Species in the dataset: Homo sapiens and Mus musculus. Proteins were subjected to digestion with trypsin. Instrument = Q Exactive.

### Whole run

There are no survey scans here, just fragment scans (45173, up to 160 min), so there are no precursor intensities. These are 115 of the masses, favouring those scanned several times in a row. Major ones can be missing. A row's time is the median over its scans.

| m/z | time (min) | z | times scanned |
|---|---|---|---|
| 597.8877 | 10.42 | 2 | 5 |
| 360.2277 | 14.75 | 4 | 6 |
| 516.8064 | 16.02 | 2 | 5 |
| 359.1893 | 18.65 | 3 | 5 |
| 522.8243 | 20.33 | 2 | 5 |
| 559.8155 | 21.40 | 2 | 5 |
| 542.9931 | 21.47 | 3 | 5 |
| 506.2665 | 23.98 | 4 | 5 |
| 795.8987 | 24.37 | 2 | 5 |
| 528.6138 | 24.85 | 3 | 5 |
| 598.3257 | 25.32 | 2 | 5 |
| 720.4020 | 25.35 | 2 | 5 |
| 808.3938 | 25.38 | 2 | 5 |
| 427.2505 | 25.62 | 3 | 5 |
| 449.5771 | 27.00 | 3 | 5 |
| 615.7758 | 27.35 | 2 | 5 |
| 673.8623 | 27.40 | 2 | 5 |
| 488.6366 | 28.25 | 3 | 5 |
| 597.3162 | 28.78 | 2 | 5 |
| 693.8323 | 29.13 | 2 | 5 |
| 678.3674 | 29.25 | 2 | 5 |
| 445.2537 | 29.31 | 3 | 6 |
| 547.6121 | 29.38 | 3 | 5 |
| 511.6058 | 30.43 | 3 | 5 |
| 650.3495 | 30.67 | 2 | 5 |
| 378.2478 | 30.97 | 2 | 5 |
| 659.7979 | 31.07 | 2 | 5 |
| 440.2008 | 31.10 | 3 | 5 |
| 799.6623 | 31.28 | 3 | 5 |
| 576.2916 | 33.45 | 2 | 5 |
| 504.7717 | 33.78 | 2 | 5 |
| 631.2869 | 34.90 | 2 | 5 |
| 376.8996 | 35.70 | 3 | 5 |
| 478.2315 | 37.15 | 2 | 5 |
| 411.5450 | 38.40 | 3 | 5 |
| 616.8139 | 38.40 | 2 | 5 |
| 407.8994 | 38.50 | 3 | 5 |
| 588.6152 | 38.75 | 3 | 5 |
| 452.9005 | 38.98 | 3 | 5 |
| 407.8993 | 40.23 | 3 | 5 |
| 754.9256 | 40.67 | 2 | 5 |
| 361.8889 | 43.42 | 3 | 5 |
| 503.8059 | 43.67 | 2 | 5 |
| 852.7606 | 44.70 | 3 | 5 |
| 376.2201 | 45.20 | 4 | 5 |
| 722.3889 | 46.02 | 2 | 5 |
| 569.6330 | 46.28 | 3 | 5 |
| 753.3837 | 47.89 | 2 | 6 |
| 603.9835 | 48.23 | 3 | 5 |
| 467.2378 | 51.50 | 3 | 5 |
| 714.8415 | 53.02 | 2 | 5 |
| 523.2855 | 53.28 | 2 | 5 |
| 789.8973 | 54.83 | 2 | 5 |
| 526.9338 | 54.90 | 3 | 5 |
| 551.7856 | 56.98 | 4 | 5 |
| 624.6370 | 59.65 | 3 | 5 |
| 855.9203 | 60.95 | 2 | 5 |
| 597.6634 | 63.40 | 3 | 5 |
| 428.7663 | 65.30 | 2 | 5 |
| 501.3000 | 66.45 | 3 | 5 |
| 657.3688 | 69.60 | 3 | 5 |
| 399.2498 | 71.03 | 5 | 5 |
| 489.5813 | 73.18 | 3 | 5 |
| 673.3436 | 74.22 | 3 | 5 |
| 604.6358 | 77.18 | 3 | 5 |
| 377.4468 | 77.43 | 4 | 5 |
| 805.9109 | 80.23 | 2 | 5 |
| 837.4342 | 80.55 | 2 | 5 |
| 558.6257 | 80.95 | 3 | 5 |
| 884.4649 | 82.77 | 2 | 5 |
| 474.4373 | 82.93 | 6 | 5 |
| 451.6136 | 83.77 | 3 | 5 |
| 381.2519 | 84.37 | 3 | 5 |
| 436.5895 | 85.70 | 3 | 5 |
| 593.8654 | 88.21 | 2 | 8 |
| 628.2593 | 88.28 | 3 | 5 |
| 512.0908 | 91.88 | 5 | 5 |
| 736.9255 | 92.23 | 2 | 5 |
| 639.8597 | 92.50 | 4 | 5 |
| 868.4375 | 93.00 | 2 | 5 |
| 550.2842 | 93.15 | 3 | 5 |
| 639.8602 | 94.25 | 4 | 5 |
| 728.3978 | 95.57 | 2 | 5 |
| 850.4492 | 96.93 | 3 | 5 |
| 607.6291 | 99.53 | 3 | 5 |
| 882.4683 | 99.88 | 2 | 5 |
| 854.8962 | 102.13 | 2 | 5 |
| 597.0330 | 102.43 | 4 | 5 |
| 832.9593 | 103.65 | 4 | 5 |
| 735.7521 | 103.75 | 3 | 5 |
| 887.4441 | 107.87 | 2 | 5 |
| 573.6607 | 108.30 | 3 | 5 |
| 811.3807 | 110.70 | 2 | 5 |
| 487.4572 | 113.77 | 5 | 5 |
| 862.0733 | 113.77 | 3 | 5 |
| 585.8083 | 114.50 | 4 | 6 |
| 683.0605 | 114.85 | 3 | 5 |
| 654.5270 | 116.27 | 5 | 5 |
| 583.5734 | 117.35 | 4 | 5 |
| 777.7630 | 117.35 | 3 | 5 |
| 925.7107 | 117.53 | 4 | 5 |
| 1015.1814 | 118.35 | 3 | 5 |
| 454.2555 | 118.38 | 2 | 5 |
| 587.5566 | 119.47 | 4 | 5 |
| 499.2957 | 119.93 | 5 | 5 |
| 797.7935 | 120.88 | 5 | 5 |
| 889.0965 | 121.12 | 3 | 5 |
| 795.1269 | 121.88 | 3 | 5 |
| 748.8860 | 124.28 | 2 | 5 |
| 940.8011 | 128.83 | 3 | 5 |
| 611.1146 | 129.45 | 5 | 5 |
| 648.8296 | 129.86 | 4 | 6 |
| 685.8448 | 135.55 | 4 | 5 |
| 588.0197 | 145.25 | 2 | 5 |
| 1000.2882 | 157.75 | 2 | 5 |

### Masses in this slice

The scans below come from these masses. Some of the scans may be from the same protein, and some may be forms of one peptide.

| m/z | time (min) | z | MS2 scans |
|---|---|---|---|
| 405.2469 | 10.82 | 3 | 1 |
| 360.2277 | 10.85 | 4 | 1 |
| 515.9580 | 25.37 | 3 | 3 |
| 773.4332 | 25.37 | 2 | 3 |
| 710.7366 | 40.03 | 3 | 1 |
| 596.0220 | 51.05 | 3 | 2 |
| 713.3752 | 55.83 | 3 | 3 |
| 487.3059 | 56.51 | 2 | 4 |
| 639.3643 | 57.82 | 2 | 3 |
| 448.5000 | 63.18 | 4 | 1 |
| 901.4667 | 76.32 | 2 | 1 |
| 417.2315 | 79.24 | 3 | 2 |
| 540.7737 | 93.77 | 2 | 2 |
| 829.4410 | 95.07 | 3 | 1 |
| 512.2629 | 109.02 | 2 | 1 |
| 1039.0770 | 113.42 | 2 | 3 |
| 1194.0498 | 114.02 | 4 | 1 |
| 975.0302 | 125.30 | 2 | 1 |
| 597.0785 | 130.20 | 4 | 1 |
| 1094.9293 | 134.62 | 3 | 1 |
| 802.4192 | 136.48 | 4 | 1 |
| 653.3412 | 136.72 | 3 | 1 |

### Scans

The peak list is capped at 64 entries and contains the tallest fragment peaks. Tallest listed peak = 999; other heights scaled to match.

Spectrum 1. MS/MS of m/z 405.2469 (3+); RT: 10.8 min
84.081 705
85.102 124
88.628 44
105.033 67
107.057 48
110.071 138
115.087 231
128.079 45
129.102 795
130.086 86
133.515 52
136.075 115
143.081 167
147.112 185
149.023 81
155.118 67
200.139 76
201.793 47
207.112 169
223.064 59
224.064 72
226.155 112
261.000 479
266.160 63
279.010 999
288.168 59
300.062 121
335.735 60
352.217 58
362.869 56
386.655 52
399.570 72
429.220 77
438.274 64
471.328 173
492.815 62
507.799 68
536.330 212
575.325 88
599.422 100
Candidate sequences:
#1 KAASGEAKPKVK (confidence 0.45)
#2 AASGEAKPKVKK (confidence 0.45)
More than one sequence is compatible with the scan.
From: Histone H1.2 (H1-2, P16403), if the peptide is right
Peak annotations for the leading candidate: y1-H2O 129.102, immonium K-NH3 84.081, y1 147.112, y4 471.328, y5 599.422, y1-NH3 130.086, b2 200.139, parent-NH3+++ 399.570, y10++ 507.799, y6++ 335.735

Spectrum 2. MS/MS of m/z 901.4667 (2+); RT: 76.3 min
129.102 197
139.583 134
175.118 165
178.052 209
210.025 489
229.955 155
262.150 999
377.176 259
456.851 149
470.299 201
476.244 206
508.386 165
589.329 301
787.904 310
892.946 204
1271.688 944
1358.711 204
Candidate sequences:
#1 AGVDTSPDTQKILVDSR (confidence 0.99)
From: Thioredoxin reductase 2, mitochondrial (TXNRD2, Q9NNW7)
Peak annotations: y2 262.150, y11 1271.688, y14++ 787.904, y5 589.329, y3 377.176, y4 476.244, parent-NH3++ 892.946, y12 1358.711, y1 175.118

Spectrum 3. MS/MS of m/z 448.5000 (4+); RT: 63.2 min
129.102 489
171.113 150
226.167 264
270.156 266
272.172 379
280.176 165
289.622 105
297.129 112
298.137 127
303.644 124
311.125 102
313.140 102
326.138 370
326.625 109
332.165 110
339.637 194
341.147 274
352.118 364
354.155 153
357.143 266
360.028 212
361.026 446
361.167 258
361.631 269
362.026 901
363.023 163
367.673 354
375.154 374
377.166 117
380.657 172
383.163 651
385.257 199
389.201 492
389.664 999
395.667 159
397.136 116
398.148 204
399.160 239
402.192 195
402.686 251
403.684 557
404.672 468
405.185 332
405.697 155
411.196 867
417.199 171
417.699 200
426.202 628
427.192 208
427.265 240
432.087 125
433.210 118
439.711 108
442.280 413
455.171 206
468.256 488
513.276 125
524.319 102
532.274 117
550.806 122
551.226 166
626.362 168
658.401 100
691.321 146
Candidate sequences:
#1 AVRDALKTEFKANAEK (confidence 0.90)
From: ATP synthase F(1) complex subunit epsilon, mitochondrial (ATP5F1E, P56381)
Peak annotations: y1-H2O 129.102, b6 626.362, b2 171.113, b5 513.276, y5 532.274

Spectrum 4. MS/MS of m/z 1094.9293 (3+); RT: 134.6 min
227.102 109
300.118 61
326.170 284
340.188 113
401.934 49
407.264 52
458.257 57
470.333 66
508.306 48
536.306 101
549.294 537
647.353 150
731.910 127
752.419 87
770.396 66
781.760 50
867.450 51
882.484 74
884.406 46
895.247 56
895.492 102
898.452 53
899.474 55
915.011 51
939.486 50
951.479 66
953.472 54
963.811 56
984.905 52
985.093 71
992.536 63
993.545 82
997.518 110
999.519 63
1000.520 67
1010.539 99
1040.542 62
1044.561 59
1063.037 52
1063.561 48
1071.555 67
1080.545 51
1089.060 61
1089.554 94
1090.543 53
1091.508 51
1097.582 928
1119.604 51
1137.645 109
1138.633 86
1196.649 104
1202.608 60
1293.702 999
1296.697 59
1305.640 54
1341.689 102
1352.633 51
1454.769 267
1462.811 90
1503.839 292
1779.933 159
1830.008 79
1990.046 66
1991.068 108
Candidate sequences:
#1 STEPELIQVKSELPLDPLPVPTEEGNPLLK (confidence 0.90)
From: Neutral amino acid transporter B(0) (SLC1A5, Q15758)
Peak annotations: y12 1293.702, y10 1097.582, y10++ 549.294, y14 1503.839, int(PLD) 326.170, b13 1454.769, b16 1779.933, y12++ 647.353, int(PEL) 340.188, b9 997.518, int(EP) 227.102, y11 1196.649, b12 1341.689, int(PLDPL) 536.306, y14++ 752.419, y9 1000.520, b7 770.396, y4 470.333, b3-H2O 300.118, int(KSEL) 458.257, y8 899.474, b8 898.452, int(PLPV) 407.264, y10-NH3 1080.545, y17++ 915.011

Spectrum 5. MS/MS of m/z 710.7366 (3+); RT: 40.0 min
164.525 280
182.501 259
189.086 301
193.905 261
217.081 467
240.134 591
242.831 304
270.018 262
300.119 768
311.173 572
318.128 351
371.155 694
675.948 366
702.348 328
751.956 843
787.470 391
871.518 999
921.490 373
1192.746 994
Candidate sequences:
#1 SETAPAAPAAAPPAEKAPVKKK (confidence 0.90)
From: Histone H1.2 (H1-2, P16403)
Peak annotations: y18++ 871.518, y11 1192.746, y15++ 751.956, b3-H2O 300.119, b4-H2O 371.155, int(APA) 240.134, int(APAA) 311.173, b2 217.081, y16++ 787.470, b3 318.128, a2 189.086

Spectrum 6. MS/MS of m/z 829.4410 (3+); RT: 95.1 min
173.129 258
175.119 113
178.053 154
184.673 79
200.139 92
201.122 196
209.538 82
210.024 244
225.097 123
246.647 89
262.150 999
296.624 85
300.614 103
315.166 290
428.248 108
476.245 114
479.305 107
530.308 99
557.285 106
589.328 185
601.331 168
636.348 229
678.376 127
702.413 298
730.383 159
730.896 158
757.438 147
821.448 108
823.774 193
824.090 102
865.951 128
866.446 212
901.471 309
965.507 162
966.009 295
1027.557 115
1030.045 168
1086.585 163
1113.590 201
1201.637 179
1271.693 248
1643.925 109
Against scan 2, the neutral mass is about 684.38 Da heavier. The peaks in common include scan 2's y1, y2, y4, y5 and y11.
Candidate sequences:
#1 SLNLEKAGVDTSPDTQKILVDSR (confidence 0.99)
From: Thioredoxin reductase 2, mitochondrial (TXNRD2, Q9NNW7)
Peak annotations: y2 262.150, y17++ 901.471, y6 702.413, y18++ isotope 966.009, b3 315.166, a2 173.129, y11 1271.693, y11++ 636.348, y16++ isotope 866.446, b2 201.122, parent-NH3+++ 823.774, y5 589.328, y19++ 1030.045, y20++ 1086.585, y18++ 965.507, y13++ 730.383, y16++ 865.951, y4 476.245, y1 175.119, b4 428.248, b5 557.285, y9++ 530.308, int(KA) 200.139

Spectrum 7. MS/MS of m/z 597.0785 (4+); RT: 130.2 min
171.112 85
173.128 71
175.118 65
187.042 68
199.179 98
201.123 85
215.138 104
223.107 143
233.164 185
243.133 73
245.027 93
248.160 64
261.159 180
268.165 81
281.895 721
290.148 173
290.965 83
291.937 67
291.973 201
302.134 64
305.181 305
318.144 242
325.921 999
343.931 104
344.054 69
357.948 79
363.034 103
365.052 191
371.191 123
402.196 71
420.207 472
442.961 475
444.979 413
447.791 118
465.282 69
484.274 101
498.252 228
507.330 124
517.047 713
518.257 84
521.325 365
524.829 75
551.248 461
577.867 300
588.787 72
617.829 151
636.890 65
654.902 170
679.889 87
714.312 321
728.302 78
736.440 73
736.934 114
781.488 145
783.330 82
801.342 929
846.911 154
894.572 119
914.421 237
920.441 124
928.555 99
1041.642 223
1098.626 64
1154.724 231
Candidate sequences:
#1 LKGKSPGIIFIPGYLSYMN[+0.9840]GTK (confidence 0.99)
From: Palmitoyl-protein thioesterase ABHD10, mitochondrial (ABHD10, Q9NUJ1)
Peak annotations: y7 801.342, y4 420.207, y5 551.248, b10++ 521.325, y6 714.312, y3 305.181, b11++ 577.867, int(PGY) 318.144, y8 914.421, b11 1154.724, b10 1041.642, b13++ 654.902, b8 781.488, b9 894.572, b9++ 447.791, int(PGYLS) 518.257, y7-H2O 783.330, int(PGI) 268.165, b14++ 736.440, y4-H2O 402.196, y2 248.160

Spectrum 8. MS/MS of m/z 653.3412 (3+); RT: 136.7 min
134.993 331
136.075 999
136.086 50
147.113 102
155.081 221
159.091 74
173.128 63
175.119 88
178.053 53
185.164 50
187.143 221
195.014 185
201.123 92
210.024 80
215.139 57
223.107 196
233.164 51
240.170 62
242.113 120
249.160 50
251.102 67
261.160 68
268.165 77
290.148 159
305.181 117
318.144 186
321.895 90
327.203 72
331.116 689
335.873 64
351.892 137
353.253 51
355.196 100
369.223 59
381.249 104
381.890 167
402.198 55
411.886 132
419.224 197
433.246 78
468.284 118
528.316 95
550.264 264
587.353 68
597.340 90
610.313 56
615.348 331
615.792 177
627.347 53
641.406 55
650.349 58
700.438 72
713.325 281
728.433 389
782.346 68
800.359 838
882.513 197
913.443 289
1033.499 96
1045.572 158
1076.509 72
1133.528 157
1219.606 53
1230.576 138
Candidate sequences:
#1 SPGIIFIPGYLSYMNGTK (confidence 0.99)
From: Palmitoyl-protein thioesterase ABHD10, mitochondrial (ABHD10, Q9NUJ1)
Peak annotations: immonium Y 136.075, y7 800.359, b7 728.433, b6 615.348, y8 913.443, y6 713.325, y5 550.264, int(PG) 155.081, b9 882.513, y4 419.224, int(SY-CO) 223.107, int(PGY) 318.144, y11++ 615.792, b10 1045.572, y10 1133.528, y11 1230.576, b3 242.113, b5 468.284, y3 305.181, int(PGII) 381.249, y1 147.113, b4 355.196, int(PGIIF) 528.316, int(LS) 201.123, b6-H2O 597.340, int(PGI) 268.165, y9 1076.509, a4 327.203, a7 700.438, int(IF) 261.160, y7-H2O 782.346, a6 587.353, int(SY) 251.102, int(LS-CO) 173.128, y4-NH3 402.198, int(IF-CO) 233.164

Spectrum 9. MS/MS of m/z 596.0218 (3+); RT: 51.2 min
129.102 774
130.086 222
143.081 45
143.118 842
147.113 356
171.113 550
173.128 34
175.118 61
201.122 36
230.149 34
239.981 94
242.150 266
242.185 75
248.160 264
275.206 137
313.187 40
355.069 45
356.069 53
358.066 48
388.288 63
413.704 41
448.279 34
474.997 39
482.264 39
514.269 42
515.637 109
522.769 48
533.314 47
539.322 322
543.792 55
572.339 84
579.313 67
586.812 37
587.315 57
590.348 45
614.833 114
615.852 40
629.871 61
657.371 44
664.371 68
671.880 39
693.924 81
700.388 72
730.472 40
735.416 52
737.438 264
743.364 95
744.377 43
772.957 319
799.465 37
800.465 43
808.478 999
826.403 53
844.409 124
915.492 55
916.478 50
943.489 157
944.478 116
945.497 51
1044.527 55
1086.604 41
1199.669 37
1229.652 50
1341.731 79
Candidate sequences:
#1 AVAASKERSGVSLAALKK (confidence 0.99)
From: Histone H1.2 (H1-2, P16403) (or a close relative)
Peak annotations: y16++ 808.478, a2 143.118, y1-H2O 129.102, b2 171.113, y1 147.113, y16+++ 539.322, y15++ 772.957, b3 242.150, y14++ 737.438, y1-NH3 130.086, y2 275.206, y15+++ 515.637, y17+++ 572.339, y13++ 693.924, int(LK) 242.185, b14++ 664.371, y3 388.288, y12++ 629.871, int(AA) 143.081, parent-NH3+++ 590.348, b4 313.187, y16-H2O++ 799.465, int(SL) 201.122, int(SL-CO) 173.128

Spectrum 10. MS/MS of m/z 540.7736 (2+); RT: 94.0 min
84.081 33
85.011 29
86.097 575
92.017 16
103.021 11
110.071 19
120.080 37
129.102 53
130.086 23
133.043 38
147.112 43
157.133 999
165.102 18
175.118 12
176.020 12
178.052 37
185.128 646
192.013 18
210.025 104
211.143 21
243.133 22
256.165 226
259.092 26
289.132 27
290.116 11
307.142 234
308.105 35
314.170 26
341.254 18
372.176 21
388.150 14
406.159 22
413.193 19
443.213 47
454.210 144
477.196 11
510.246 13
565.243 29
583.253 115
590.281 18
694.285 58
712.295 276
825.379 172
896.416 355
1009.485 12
Candidate sequences:
#1 ALAIEEFC[+57.0215]K (confidence 0.99)
From: Palmitoyl-protein thioesterase ABHD10, mitochondrial (ABHD10, Q9NUJ1)
Peak annotations: a2 157.133, b2 185.128, immonium L/I 86.097, y7 896.416, y5 712.295, y2 307.142, b3 256.165, y6 825.379, y3 454.210, y4 583.253, y5-H2O 694.285, y1-H2O 129.102, int(AIEE) 443.213, y1 147.112, immonium C(cam) 133.043, immonium F 120.080, int(FC[+57.0215]) 308.105, immonium K-NH3 84.081, y4-H2O 565.243, y2-H2O 289.132, int(AIE) 314.170, int(EE) 259.092, y1-NH3 130.086, int(IE) 243.133, int(EEF) 406.159, int(IEE) 372.176, y6++ 413.193, int(EEF-H2O) 388.150, y2-NH3 290.116

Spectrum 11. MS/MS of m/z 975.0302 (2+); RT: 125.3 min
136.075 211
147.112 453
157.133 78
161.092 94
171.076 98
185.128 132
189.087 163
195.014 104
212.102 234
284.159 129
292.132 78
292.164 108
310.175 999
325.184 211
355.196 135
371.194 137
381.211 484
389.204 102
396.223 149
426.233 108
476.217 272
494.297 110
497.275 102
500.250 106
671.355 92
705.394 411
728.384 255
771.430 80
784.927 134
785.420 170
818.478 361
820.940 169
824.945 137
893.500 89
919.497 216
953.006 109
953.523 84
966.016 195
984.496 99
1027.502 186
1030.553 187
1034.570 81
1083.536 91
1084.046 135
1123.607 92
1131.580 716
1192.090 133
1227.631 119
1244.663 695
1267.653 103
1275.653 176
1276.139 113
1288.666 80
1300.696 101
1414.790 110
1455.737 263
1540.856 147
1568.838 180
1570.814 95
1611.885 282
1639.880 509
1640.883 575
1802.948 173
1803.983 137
Candidate sequences:
#1 TSLSFLNRPDLPNLAYK (confidence 0.99)
From: Palmitoyl-protein thioesterase ABHD10, mitochondrial (ABHD10, Q9NUJ1)
Peak annotations: y2 310.175, b10 1131.580, b11 1244.663, b15 isotope 1640.883, b15 1639.880, y3 381.211, y1 147.112, y6 705.394, y7 818.478, a15 1611.885, b13 1455.737, b13++ 728.384, int(PN) 212.102, b8 919.497, immonium Y 136.075, int(LPN) 325.184, parent-H2O++ 966.016, y9 1030.553, b14 1568.838, b16 1802.948, b2 189.087, int(PNLA) 396.223, b4-H2O 371.194, b14++ 784.927, int(LA) 185.128, b3-H2O 284.159, b11-NH3 1227.631, y4 494.297, y2-H2O 292.164, b4 389.204, y11 1300.696, b2-H2O 171.076, a2 161.092, b12++ 671.355, int(LA-CO) 157.133

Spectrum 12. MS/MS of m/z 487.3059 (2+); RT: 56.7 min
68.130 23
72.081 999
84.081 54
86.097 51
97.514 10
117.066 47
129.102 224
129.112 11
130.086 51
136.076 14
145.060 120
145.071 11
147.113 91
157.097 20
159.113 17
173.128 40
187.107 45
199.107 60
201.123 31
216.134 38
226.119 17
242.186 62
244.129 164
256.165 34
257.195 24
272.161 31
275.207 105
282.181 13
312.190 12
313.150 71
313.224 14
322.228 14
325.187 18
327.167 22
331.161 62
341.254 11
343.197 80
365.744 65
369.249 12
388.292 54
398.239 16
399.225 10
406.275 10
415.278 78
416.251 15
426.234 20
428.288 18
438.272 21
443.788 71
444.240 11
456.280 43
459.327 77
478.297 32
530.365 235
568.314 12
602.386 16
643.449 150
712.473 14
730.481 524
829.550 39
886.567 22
Against scan 9, this peptide measures about 812.45 Da lighter. The peaks in common include that scan's y1, y2 and y3.
Candidate sequences:
#1 SGVSLAALKK (confidence 0.99)
From: Histone H1.2 (H1-2, P16403) (or a close relative)
Peak annotations: immonium V 72.081, y7 730.481, y5 530.365, y1-H2O 129.102, b3 244.129, y6 643.449, b2 145.060, y2 275.207, y1 147.113, int(SLAA) 343.197, y8++ 415.278, y4 459.327, b4-H2O 313.150, y9++ 443.788, y7++ 365.744, b4 331.161, int(LK) 242.186, y3 388.292, immonium K-NH3 84.081, y1-NH3 130.086, immonium L/I 86.097, a2 117.066, int(VS) 187.107, int(SL-CO) 173.128, y8 829.550, a3 216.134, int(LAA) 256.165, parent-H2O++ 478.297, int(SL) 201.123, int(SLA) 272.161, y2-H2O 257.195, y9 886.567, int(GV) 157.097, b5-H2O 426.234, int(VS-CO) 159.113, b3-H2O 226.119, a5 416.251, y7-H2O 712.473, int(ALK) 313.224, y6++ 322.228, int(LAAL) 369.249, b5 444.240, y8-H2O++ 406.275

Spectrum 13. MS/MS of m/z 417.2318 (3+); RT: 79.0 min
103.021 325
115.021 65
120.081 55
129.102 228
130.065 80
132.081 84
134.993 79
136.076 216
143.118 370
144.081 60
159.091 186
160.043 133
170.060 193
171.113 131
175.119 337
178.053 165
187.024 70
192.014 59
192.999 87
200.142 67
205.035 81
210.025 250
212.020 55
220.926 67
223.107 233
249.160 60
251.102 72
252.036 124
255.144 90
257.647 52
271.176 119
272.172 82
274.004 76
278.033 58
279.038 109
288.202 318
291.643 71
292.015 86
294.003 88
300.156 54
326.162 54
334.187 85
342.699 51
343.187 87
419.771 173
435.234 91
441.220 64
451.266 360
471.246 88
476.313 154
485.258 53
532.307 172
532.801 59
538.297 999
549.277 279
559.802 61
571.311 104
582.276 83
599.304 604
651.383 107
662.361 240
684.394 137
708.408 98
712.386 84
Candidate sequences:
#1 WRQAGLSYIR (confidence 0.99)
From: ATP synthase F(1) complex subunit epsilon, mitochondrial (ATP5F1E, P56381) (or a close relative)
Peak annotations: y4 538.297, b5 599.304, int(GL-CO) 143.118, y3 451.266, y1 175.119, y2 288.202, int(SY-CO) 223.107, immonium Y 136.076, immonium W 159.091, y9++ 532.307, a6 684.394, int(GL) 171.113, y2-NH3 271.176, y5 651.383, a5 571.311, y6 708.408, b3 471.246, b2 343.187, b6 712.386, b5-NH3 582.276, int(SY) 251.102, b5-NH3++ 291.643, b2-NH3 326.162, b5++ 300.156

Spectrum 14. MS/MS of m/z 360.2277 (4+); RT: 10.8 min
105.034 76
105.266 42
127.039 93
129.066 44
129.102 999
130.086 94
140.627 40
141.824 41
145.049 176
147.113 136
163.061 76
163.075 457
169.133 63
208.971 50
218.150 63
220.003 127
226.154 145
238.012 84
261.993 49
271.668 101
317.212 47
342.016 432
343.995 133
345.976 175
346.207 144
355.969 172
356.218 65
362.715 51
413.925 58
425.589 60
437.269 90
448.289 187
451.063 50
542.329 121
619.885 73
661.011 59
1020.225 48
Candidate sequences:
#1 KAGGTKPKKPVGAAK (confidence 0.99)
From: Histone H1.2 (H1-2, P16403)
Peak annotations: y1-H2O 129.102, y9++ 448.289, parent-NH3++++ 355.969, y4 346.207, y1 147.113, y6 542.329, y6++ 271.668, y1-NH3 130.086, y14+++ 437.269, y13++ 619.885, parent-NH3++++ isotope 356.218, y2 218.150

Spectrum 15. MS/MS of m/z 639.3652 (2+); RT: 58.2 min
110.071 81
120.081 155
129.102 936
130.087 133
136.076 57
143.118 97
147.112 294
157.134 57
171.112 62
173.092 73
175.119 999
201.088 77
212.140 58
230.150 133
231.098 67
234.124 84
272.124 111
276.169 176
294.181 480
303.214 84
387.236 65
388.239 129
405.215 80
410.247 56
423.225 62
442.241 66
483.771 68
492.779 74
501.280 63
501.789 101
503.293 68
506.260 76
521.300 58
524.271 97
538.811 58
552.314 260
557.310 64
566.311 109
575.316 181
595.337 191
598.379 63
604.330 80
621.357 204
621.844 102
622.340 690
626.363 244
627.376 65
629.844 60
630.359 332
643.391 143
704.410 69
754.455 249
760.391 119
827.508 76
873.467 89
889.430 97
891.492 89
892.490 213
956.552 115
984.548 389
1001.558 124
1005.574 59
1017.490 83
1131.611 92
Candidate sequences:
#1 AVRDALKTEFK (confidence 0.99)
From: ATP synthase F(1) complex subunit epsilon, mitochondrial (ATP5F1E, P56381)
Peak annotations: y1-H2O 129.102, y2 294.181, b9 984.548, parent-H2O++ 630.359, y1 147.112, b7 754.455, b6 626.363, y10-NH3++ 595.337, y2-H2O 276.169, immonium F 120.081, y1-NH3 130.087, a9 956.552, b10++ 566.311, a2 143.118, y4 524.271, b10 1131.611, y3-H2O 405.215, y4-H2O 506.260, b9++ 492.779, b9-H2O++ 483.771, b4 442.241, b10-H2O++ 557.310, y3 423.225, b2 171.112

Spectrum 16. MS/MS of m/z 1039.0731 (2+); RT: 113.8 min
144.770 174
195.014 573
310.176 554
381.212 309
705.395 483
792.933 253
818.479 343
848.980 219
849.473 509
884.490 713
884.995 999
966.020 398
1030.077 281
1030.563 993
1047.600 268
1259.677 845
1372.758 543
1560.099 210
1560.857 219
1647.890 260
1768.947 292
Relative to scan 11, the neutral mass is about 128.09 Da heavier. The peaks in common include scan 11's y2, y3, y6, y7 and y9. Moved by the same mass, divided by the ion's charge: scan 11's b8 to 1047.600 (b9 here), b10 to 1259.677 (b11 here), b11 to 1372.758 (b12 here), b14++ to 848.980 (b15++ here).
Candidate sequences:
#1 KTSLSFLNRPDLPNLAYK (confidence 0.90)
From: Palmitoyl-protein thioesterase ABHD10, mitochondrial (ABHD10, Q9NUJ1)
Peak annotations: b16++ isotope 884.995, y9 1030.563, b11 1259.677, b16++ 884.490, y2 310.176, b12 1372.758, y6 705.395, b17++ 966.020, y7 818.479, y3 381.212, parent-H2O++ 1030.077, b9 1047.600, y14 1647.890, b15++ 848.980, y13 1560.857

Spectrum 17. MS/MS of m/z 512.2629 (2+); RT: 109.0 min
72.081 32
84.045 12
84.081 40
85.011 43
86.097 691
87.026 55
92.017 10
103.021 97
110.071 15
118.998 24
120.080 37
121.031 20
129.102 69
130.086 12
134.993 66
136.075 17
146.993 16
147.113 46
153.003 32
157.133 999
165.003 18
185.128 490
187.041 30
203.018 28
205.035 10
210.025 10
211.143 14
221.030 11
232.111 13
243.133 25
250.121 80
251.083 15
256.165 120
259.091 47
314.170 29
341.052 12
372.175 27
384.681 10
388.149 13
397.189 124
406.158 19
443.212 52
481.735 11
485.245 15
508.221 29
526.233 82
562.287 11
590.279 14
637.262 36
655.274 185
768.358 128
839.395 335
Against scan 10, the neutral mass is about 57.02 Da lighter. Shared peaks include scan 10's b2, b3 and y1. Shifted by that mass: scan 10's y2 to 250.121, y3 to 397.189, y4 to 526.233, y5 to 655.274, y6 to 768.358.
Candidate sequences:
#1 ALAIEEFCK (confidence 0.99)
From: Palmitoyl-protein thioesterase ABHD10, mitochondrial (ABHD10, Q9NUJ1)
Peak annotations: a2 157.133, immonium L/I 86.097, b2 185.128, y7 839.395, y5 655.274, y6 768.358, y3 397.189, b3 256.165, y4 526.233, y2 250.121, y1-H2O 129.102, int(AIEE) 443.212, int(EE) 259.091, y1 147.113, immonium K-NH3 84.081, immonium F 120.080, y5-H2O 637.262, int(AIE) 314.170, y4-H2O 508.221, int(IEE) 372.175, int(IE) 243.133, int(EEF) 406.158, int(FC) 251.083, y2-H2O 232.111, int(EEF-H2O) 388.149, y1-NH3 130.086, immonium E-H2O 84.045, y6++ 384.681

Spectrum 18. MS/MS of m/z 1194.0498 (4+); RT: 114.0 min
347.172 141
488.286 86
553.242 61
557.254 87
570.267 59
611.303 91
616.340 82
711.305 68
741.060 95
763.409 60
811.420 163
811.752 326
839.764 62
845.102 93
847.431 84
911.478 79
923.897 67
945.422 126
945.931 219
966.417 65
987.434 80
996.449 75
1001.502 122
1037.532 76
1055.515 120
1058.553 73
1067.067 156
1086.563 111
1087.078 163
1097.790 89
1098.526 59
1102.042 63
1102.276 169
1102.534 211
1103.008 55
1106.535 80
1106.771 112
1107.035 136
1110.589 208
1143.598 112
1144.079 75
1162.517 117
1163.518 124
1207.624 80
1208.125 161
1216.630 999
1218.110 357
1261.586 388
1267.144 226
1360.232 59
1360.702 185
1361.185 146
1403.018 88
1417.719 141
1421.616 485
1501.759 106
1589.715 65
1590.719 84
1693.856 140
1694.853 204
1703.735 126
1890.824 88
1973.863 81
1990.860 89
Candidate sequences: no reliable match

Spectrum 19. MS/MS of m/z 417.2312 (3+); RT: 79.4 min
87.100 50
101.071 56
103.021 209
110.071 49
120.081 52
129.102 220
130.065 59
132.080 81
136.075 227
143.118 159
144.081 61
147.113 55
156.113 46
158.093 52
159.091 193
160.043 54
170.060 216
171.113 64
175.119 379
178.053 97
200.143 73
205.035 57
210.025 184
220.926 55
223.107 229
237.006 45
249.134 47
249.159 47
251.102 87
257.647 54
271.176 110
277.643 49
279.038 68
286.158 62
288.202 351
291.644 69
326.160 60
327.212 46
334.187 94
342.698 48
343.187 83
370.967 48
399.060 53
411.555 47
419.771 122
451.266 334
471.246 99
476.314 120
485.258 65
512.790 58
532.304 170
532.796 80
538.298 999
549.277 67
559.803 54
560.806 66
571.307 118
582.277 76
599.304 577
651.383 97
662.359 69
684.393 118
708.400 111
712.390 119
Same precursor as scan 13 and at about the same time. The peaks in common include scan 13's b6, y1, y2, y3, y4, y5, y6 and y9++.
Candidate sequences:
#1 WRQAGLSYIR (confidence 0.99)
From: ATP synthase F(1) complex subunit epsilon, mitochondrial (ATP5F1E, P56381) (or a close relative)
Peak annotations: y4 538.298, b5 599.304, y1 175.119, y2 288.202, y3 451.266, int(SY-CO) 223.107, immonium Y 136.075, immonium W 159.091, y9++ 532.304, int(GL-CO) 143.118, b6 712.390, a5 571.307, a6 684.393, y6 708.400, y2-NH3 271.176, b3 471.246, y5 651.383, int(SY) 251.102, b2 343.187, b5-NH3 582.277, b5-NH3++ 291.644, int(GL) 171.113, b2-NH3 326.160, immonium Q 101.071, y1-NH3 158.093, parent-NH3+++ 411.555

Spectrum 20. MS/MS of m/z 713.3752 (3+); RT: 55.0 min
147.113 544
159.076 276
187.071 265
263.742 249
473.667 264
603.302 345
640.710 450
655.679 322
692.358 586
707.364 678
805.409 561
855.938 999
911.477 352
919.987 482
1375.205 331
Candidate sequences:
#1 DALKTEFKANAEKTSGSNVK (confidence 0.90)
From: ATP synthase F(1) complex subunit epsilon, mitochondrial (ATP5F1E, P56381)
Peak annotations: y16++ 855.938, parent-H2O+++ 707.364, y7 692.358, b7 805.409, y1 147.113, y17++ 919.987, y17-NH3++ 911.477, a2 159.076, b2 187.071

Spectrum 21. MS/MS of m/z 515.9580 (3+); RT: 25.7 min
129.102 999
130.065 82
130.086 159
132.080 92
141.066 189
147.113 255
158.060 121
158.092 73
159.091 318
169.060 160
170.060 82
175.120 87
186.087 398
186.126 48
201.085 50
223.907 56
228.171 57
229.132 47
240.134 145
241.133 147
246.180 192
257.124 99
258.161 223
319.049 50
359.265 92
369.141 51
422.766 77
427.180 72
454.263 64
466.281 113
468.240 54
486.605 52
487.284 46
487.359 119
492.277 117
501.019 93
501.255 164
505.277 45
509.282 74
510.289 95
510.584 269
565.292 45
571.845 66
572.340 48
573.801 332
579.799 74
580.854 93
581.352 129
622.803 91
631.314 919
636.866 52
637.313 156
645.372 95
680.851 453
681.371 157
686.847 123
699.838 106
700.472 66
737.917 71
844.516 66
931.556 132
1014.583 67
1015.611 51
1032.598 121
Candidate sequences:
#1 ANAEKTSGSNVKIVK (confidence 0.99)
From: ATP synthase F(1) complex subunit epsilon, mitochondrial (ATP5F1E, P56381)
Peak annotations: y1-H2O 129.102, b2 186.087, y1 147.113, y2 246.180, b2-NH3 169.060, y1-NH3 130.086, y9 931.556, y11++ isotope 581.352, y10 1032.598, y4 487.359, y14+++ 492.277, y9++ 466.281, b3 257.124, y12++ 645.372, y11++ 580.854, y3 359.265, y8++ 422.766, a2 158.092, y14++ 737.917, y10-H2O 1014.583, y11-H2O++ 571.845, y6 700.472, y8 844.516, y13+++ 454.263, y2-H2O 228.171, y12-NH3++ 636.866, b4-NH3 369.141, y11-NH3++ 572.340, a3 229.132

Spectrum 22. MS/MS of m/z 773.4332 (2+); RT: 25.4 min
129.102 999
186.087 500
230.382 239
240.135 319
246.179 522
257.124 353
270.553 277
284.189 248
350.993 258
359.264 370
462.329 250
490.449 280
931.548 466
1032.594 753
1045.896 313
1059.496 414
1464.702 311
Same neutral mass as scan 21, at another charge and at about the same time. The peaks in common include that scan's b2, b3, y2, y3, y9 and y10.
Candidate sequences:
#1 ANAEKTSGSNVKIVK (confidence 0.99)
From: ATP synthase F(1) complex subunit epsilon, mitochondrial (ATP5F1E, P56381)
Peak annotations: y1-H2O 129.102, y10 1032.594, y2 246.179, b2 186.087, y9 931.548, b11 1059.496, y3 359.264, b3 257.124

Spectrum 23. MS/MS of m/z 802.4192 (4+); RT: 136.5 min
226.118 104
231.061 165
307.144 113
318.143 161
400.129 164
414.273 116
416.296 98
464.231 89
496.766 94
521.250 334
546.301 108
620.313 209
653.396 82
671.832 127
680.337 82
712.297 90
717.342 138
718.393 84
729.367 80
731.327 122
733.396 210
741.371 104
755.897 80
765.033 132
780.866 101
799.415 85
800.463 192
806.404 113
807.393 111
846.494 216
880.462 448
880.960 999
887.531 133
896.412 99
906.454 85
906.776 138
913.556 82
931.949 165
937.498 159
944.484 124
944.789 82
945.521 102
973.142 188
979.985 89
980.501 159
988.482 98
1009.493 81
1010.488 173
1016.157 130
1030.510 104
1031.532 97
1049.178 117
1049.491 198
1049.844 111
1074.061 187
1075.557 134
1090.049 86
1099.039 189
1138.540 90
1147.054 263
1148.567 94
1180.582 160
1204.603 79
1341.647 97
Candidate sequences:
#1 GKSPGIIFIPGYLSYMN[+0.9840]GTKALAIEEFC[+57.0215]K isolated at M+1 (confidence 0.85)
From: Palmitoyl-protein thioesterase ABHD10, mitochondrial (ABHD10, Q9NUJ1)
Peak annotations: y20++ 1147.054, b8 800.463, y8 isotope 1010.488, y16++ 931.949, y20+++ 765.033, y2 307.144, y13++ 741.371, y7 896.412, y17++ 988.482, y5 712.297, y20-NH3++ 1138.540, b21-H2O++ 1090.049, b9 913.556, b7 653.396, y8 1009.493

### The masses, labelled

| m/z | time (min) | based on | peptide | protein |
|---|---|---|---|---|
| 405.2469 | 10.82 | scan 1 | KAASGEAKPKVK (only a guess) | H1-2, if the peptide is right |
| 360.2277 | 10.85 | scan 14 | KAGGTKPKKPVGAAK | H1-2 |
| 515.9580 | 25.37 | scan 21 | ANAEKTSGSNVKIVK | ATP5F1E |
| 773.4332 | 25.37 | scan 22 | ANAEKTSGSNVKIVK | ATP5F1E |
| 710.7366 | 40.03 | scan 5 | SETAPAAPAAAPPAEKAPVKKK | H1-2 |
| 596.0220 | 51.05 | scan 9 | AVAASKERSGVSLAALKK | H1-2 (or a close relative) |
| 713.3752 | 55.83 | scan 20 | DALKTEFKANAEKTSGSNVK | ATP5F1E |
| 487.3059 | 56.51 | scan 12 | SGVSLAALKK | H1-2 (or a close relative) |
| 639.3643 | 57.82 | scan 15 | AVRDALKTEFK | ATP5F1E |
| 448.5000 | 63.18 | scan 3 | AVRDALKTEFKANAEK | ATP5F1E |
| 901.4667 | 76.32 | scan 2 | AGVDTSPDTQKILVDSR | TXNRD2 |
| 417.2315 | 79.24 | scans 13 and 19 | WRQAGLSYIR | ATP5F1E (or a close relative) |
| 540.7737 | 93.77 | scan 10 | ALAIEEFC[+57.0215]K | ABHD10 |
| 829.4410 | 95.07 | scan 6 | SLNLEKAGVDTSPDTQKILVDSR | TXNRD2 |
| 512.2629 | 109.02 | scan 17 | ALAIEEFCK | ABHD10 |
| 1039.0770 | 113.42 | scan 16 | KTSLSFLNRPDLPNLAYK | ABHD10 |
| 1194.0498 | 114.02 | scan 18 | unknown | - |
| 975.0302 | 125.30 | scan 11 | TSLSFLNRPDLPNLAYK | ABHD10 |
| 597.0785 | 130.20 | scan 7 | LKGKSPGIIFIPGYLSYMN[+0.9840]GTK | ABHD10 |
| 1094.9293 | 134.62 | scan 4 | STEPELIQVKSELPLDPLPVPTEEGNPLLK | SLC1A5 |
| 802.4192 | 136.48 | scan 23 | GKSPGIIFIPGYLSYMN[+0.9840]GTKALAIEEFC[+57.0215]K isolated at M+1 | ABHD10 |
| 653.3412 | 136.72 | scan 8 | SPGIIFIPGYLSYMNGTK | ABHD10 |

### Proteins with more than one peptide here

- Scans 2 and 6: 2 peptides of Thioredoxin reductase 2, mitochondrial (TXNRD2, Q9NNW7). These scans cover residues 324-346 of its 524 residues.
- Scans 3, 13, 15, 19, 20, 21 and 22: 5 peptides of ATP synthase F(1) complex subunit epsilon, mitochondrial (ATP5F1E, P56381). These scans cover residues 5-14 and 22-47 of its 51 residues. 1 of the peptides could also come from a close relative.
- Scans 5, 9, 12 and 14: 4 peptides of Histone H1.2 (H1-2, P16403). These scans cover residues 2-23, 47-64 and 122-136 of its 213 residues. 2 of the peptides could also come from a close relative. Scan 1 may belong here too.
- Scans 7, 8, 10, 11, 16, 17 and 23: 6 peptides of Palmitoyl-protein thioesterase ABHD10, mitochondrial (ABHD10, Q9NUJ1). These scans cover residues 52-69 and 71-101 of its 306 residues.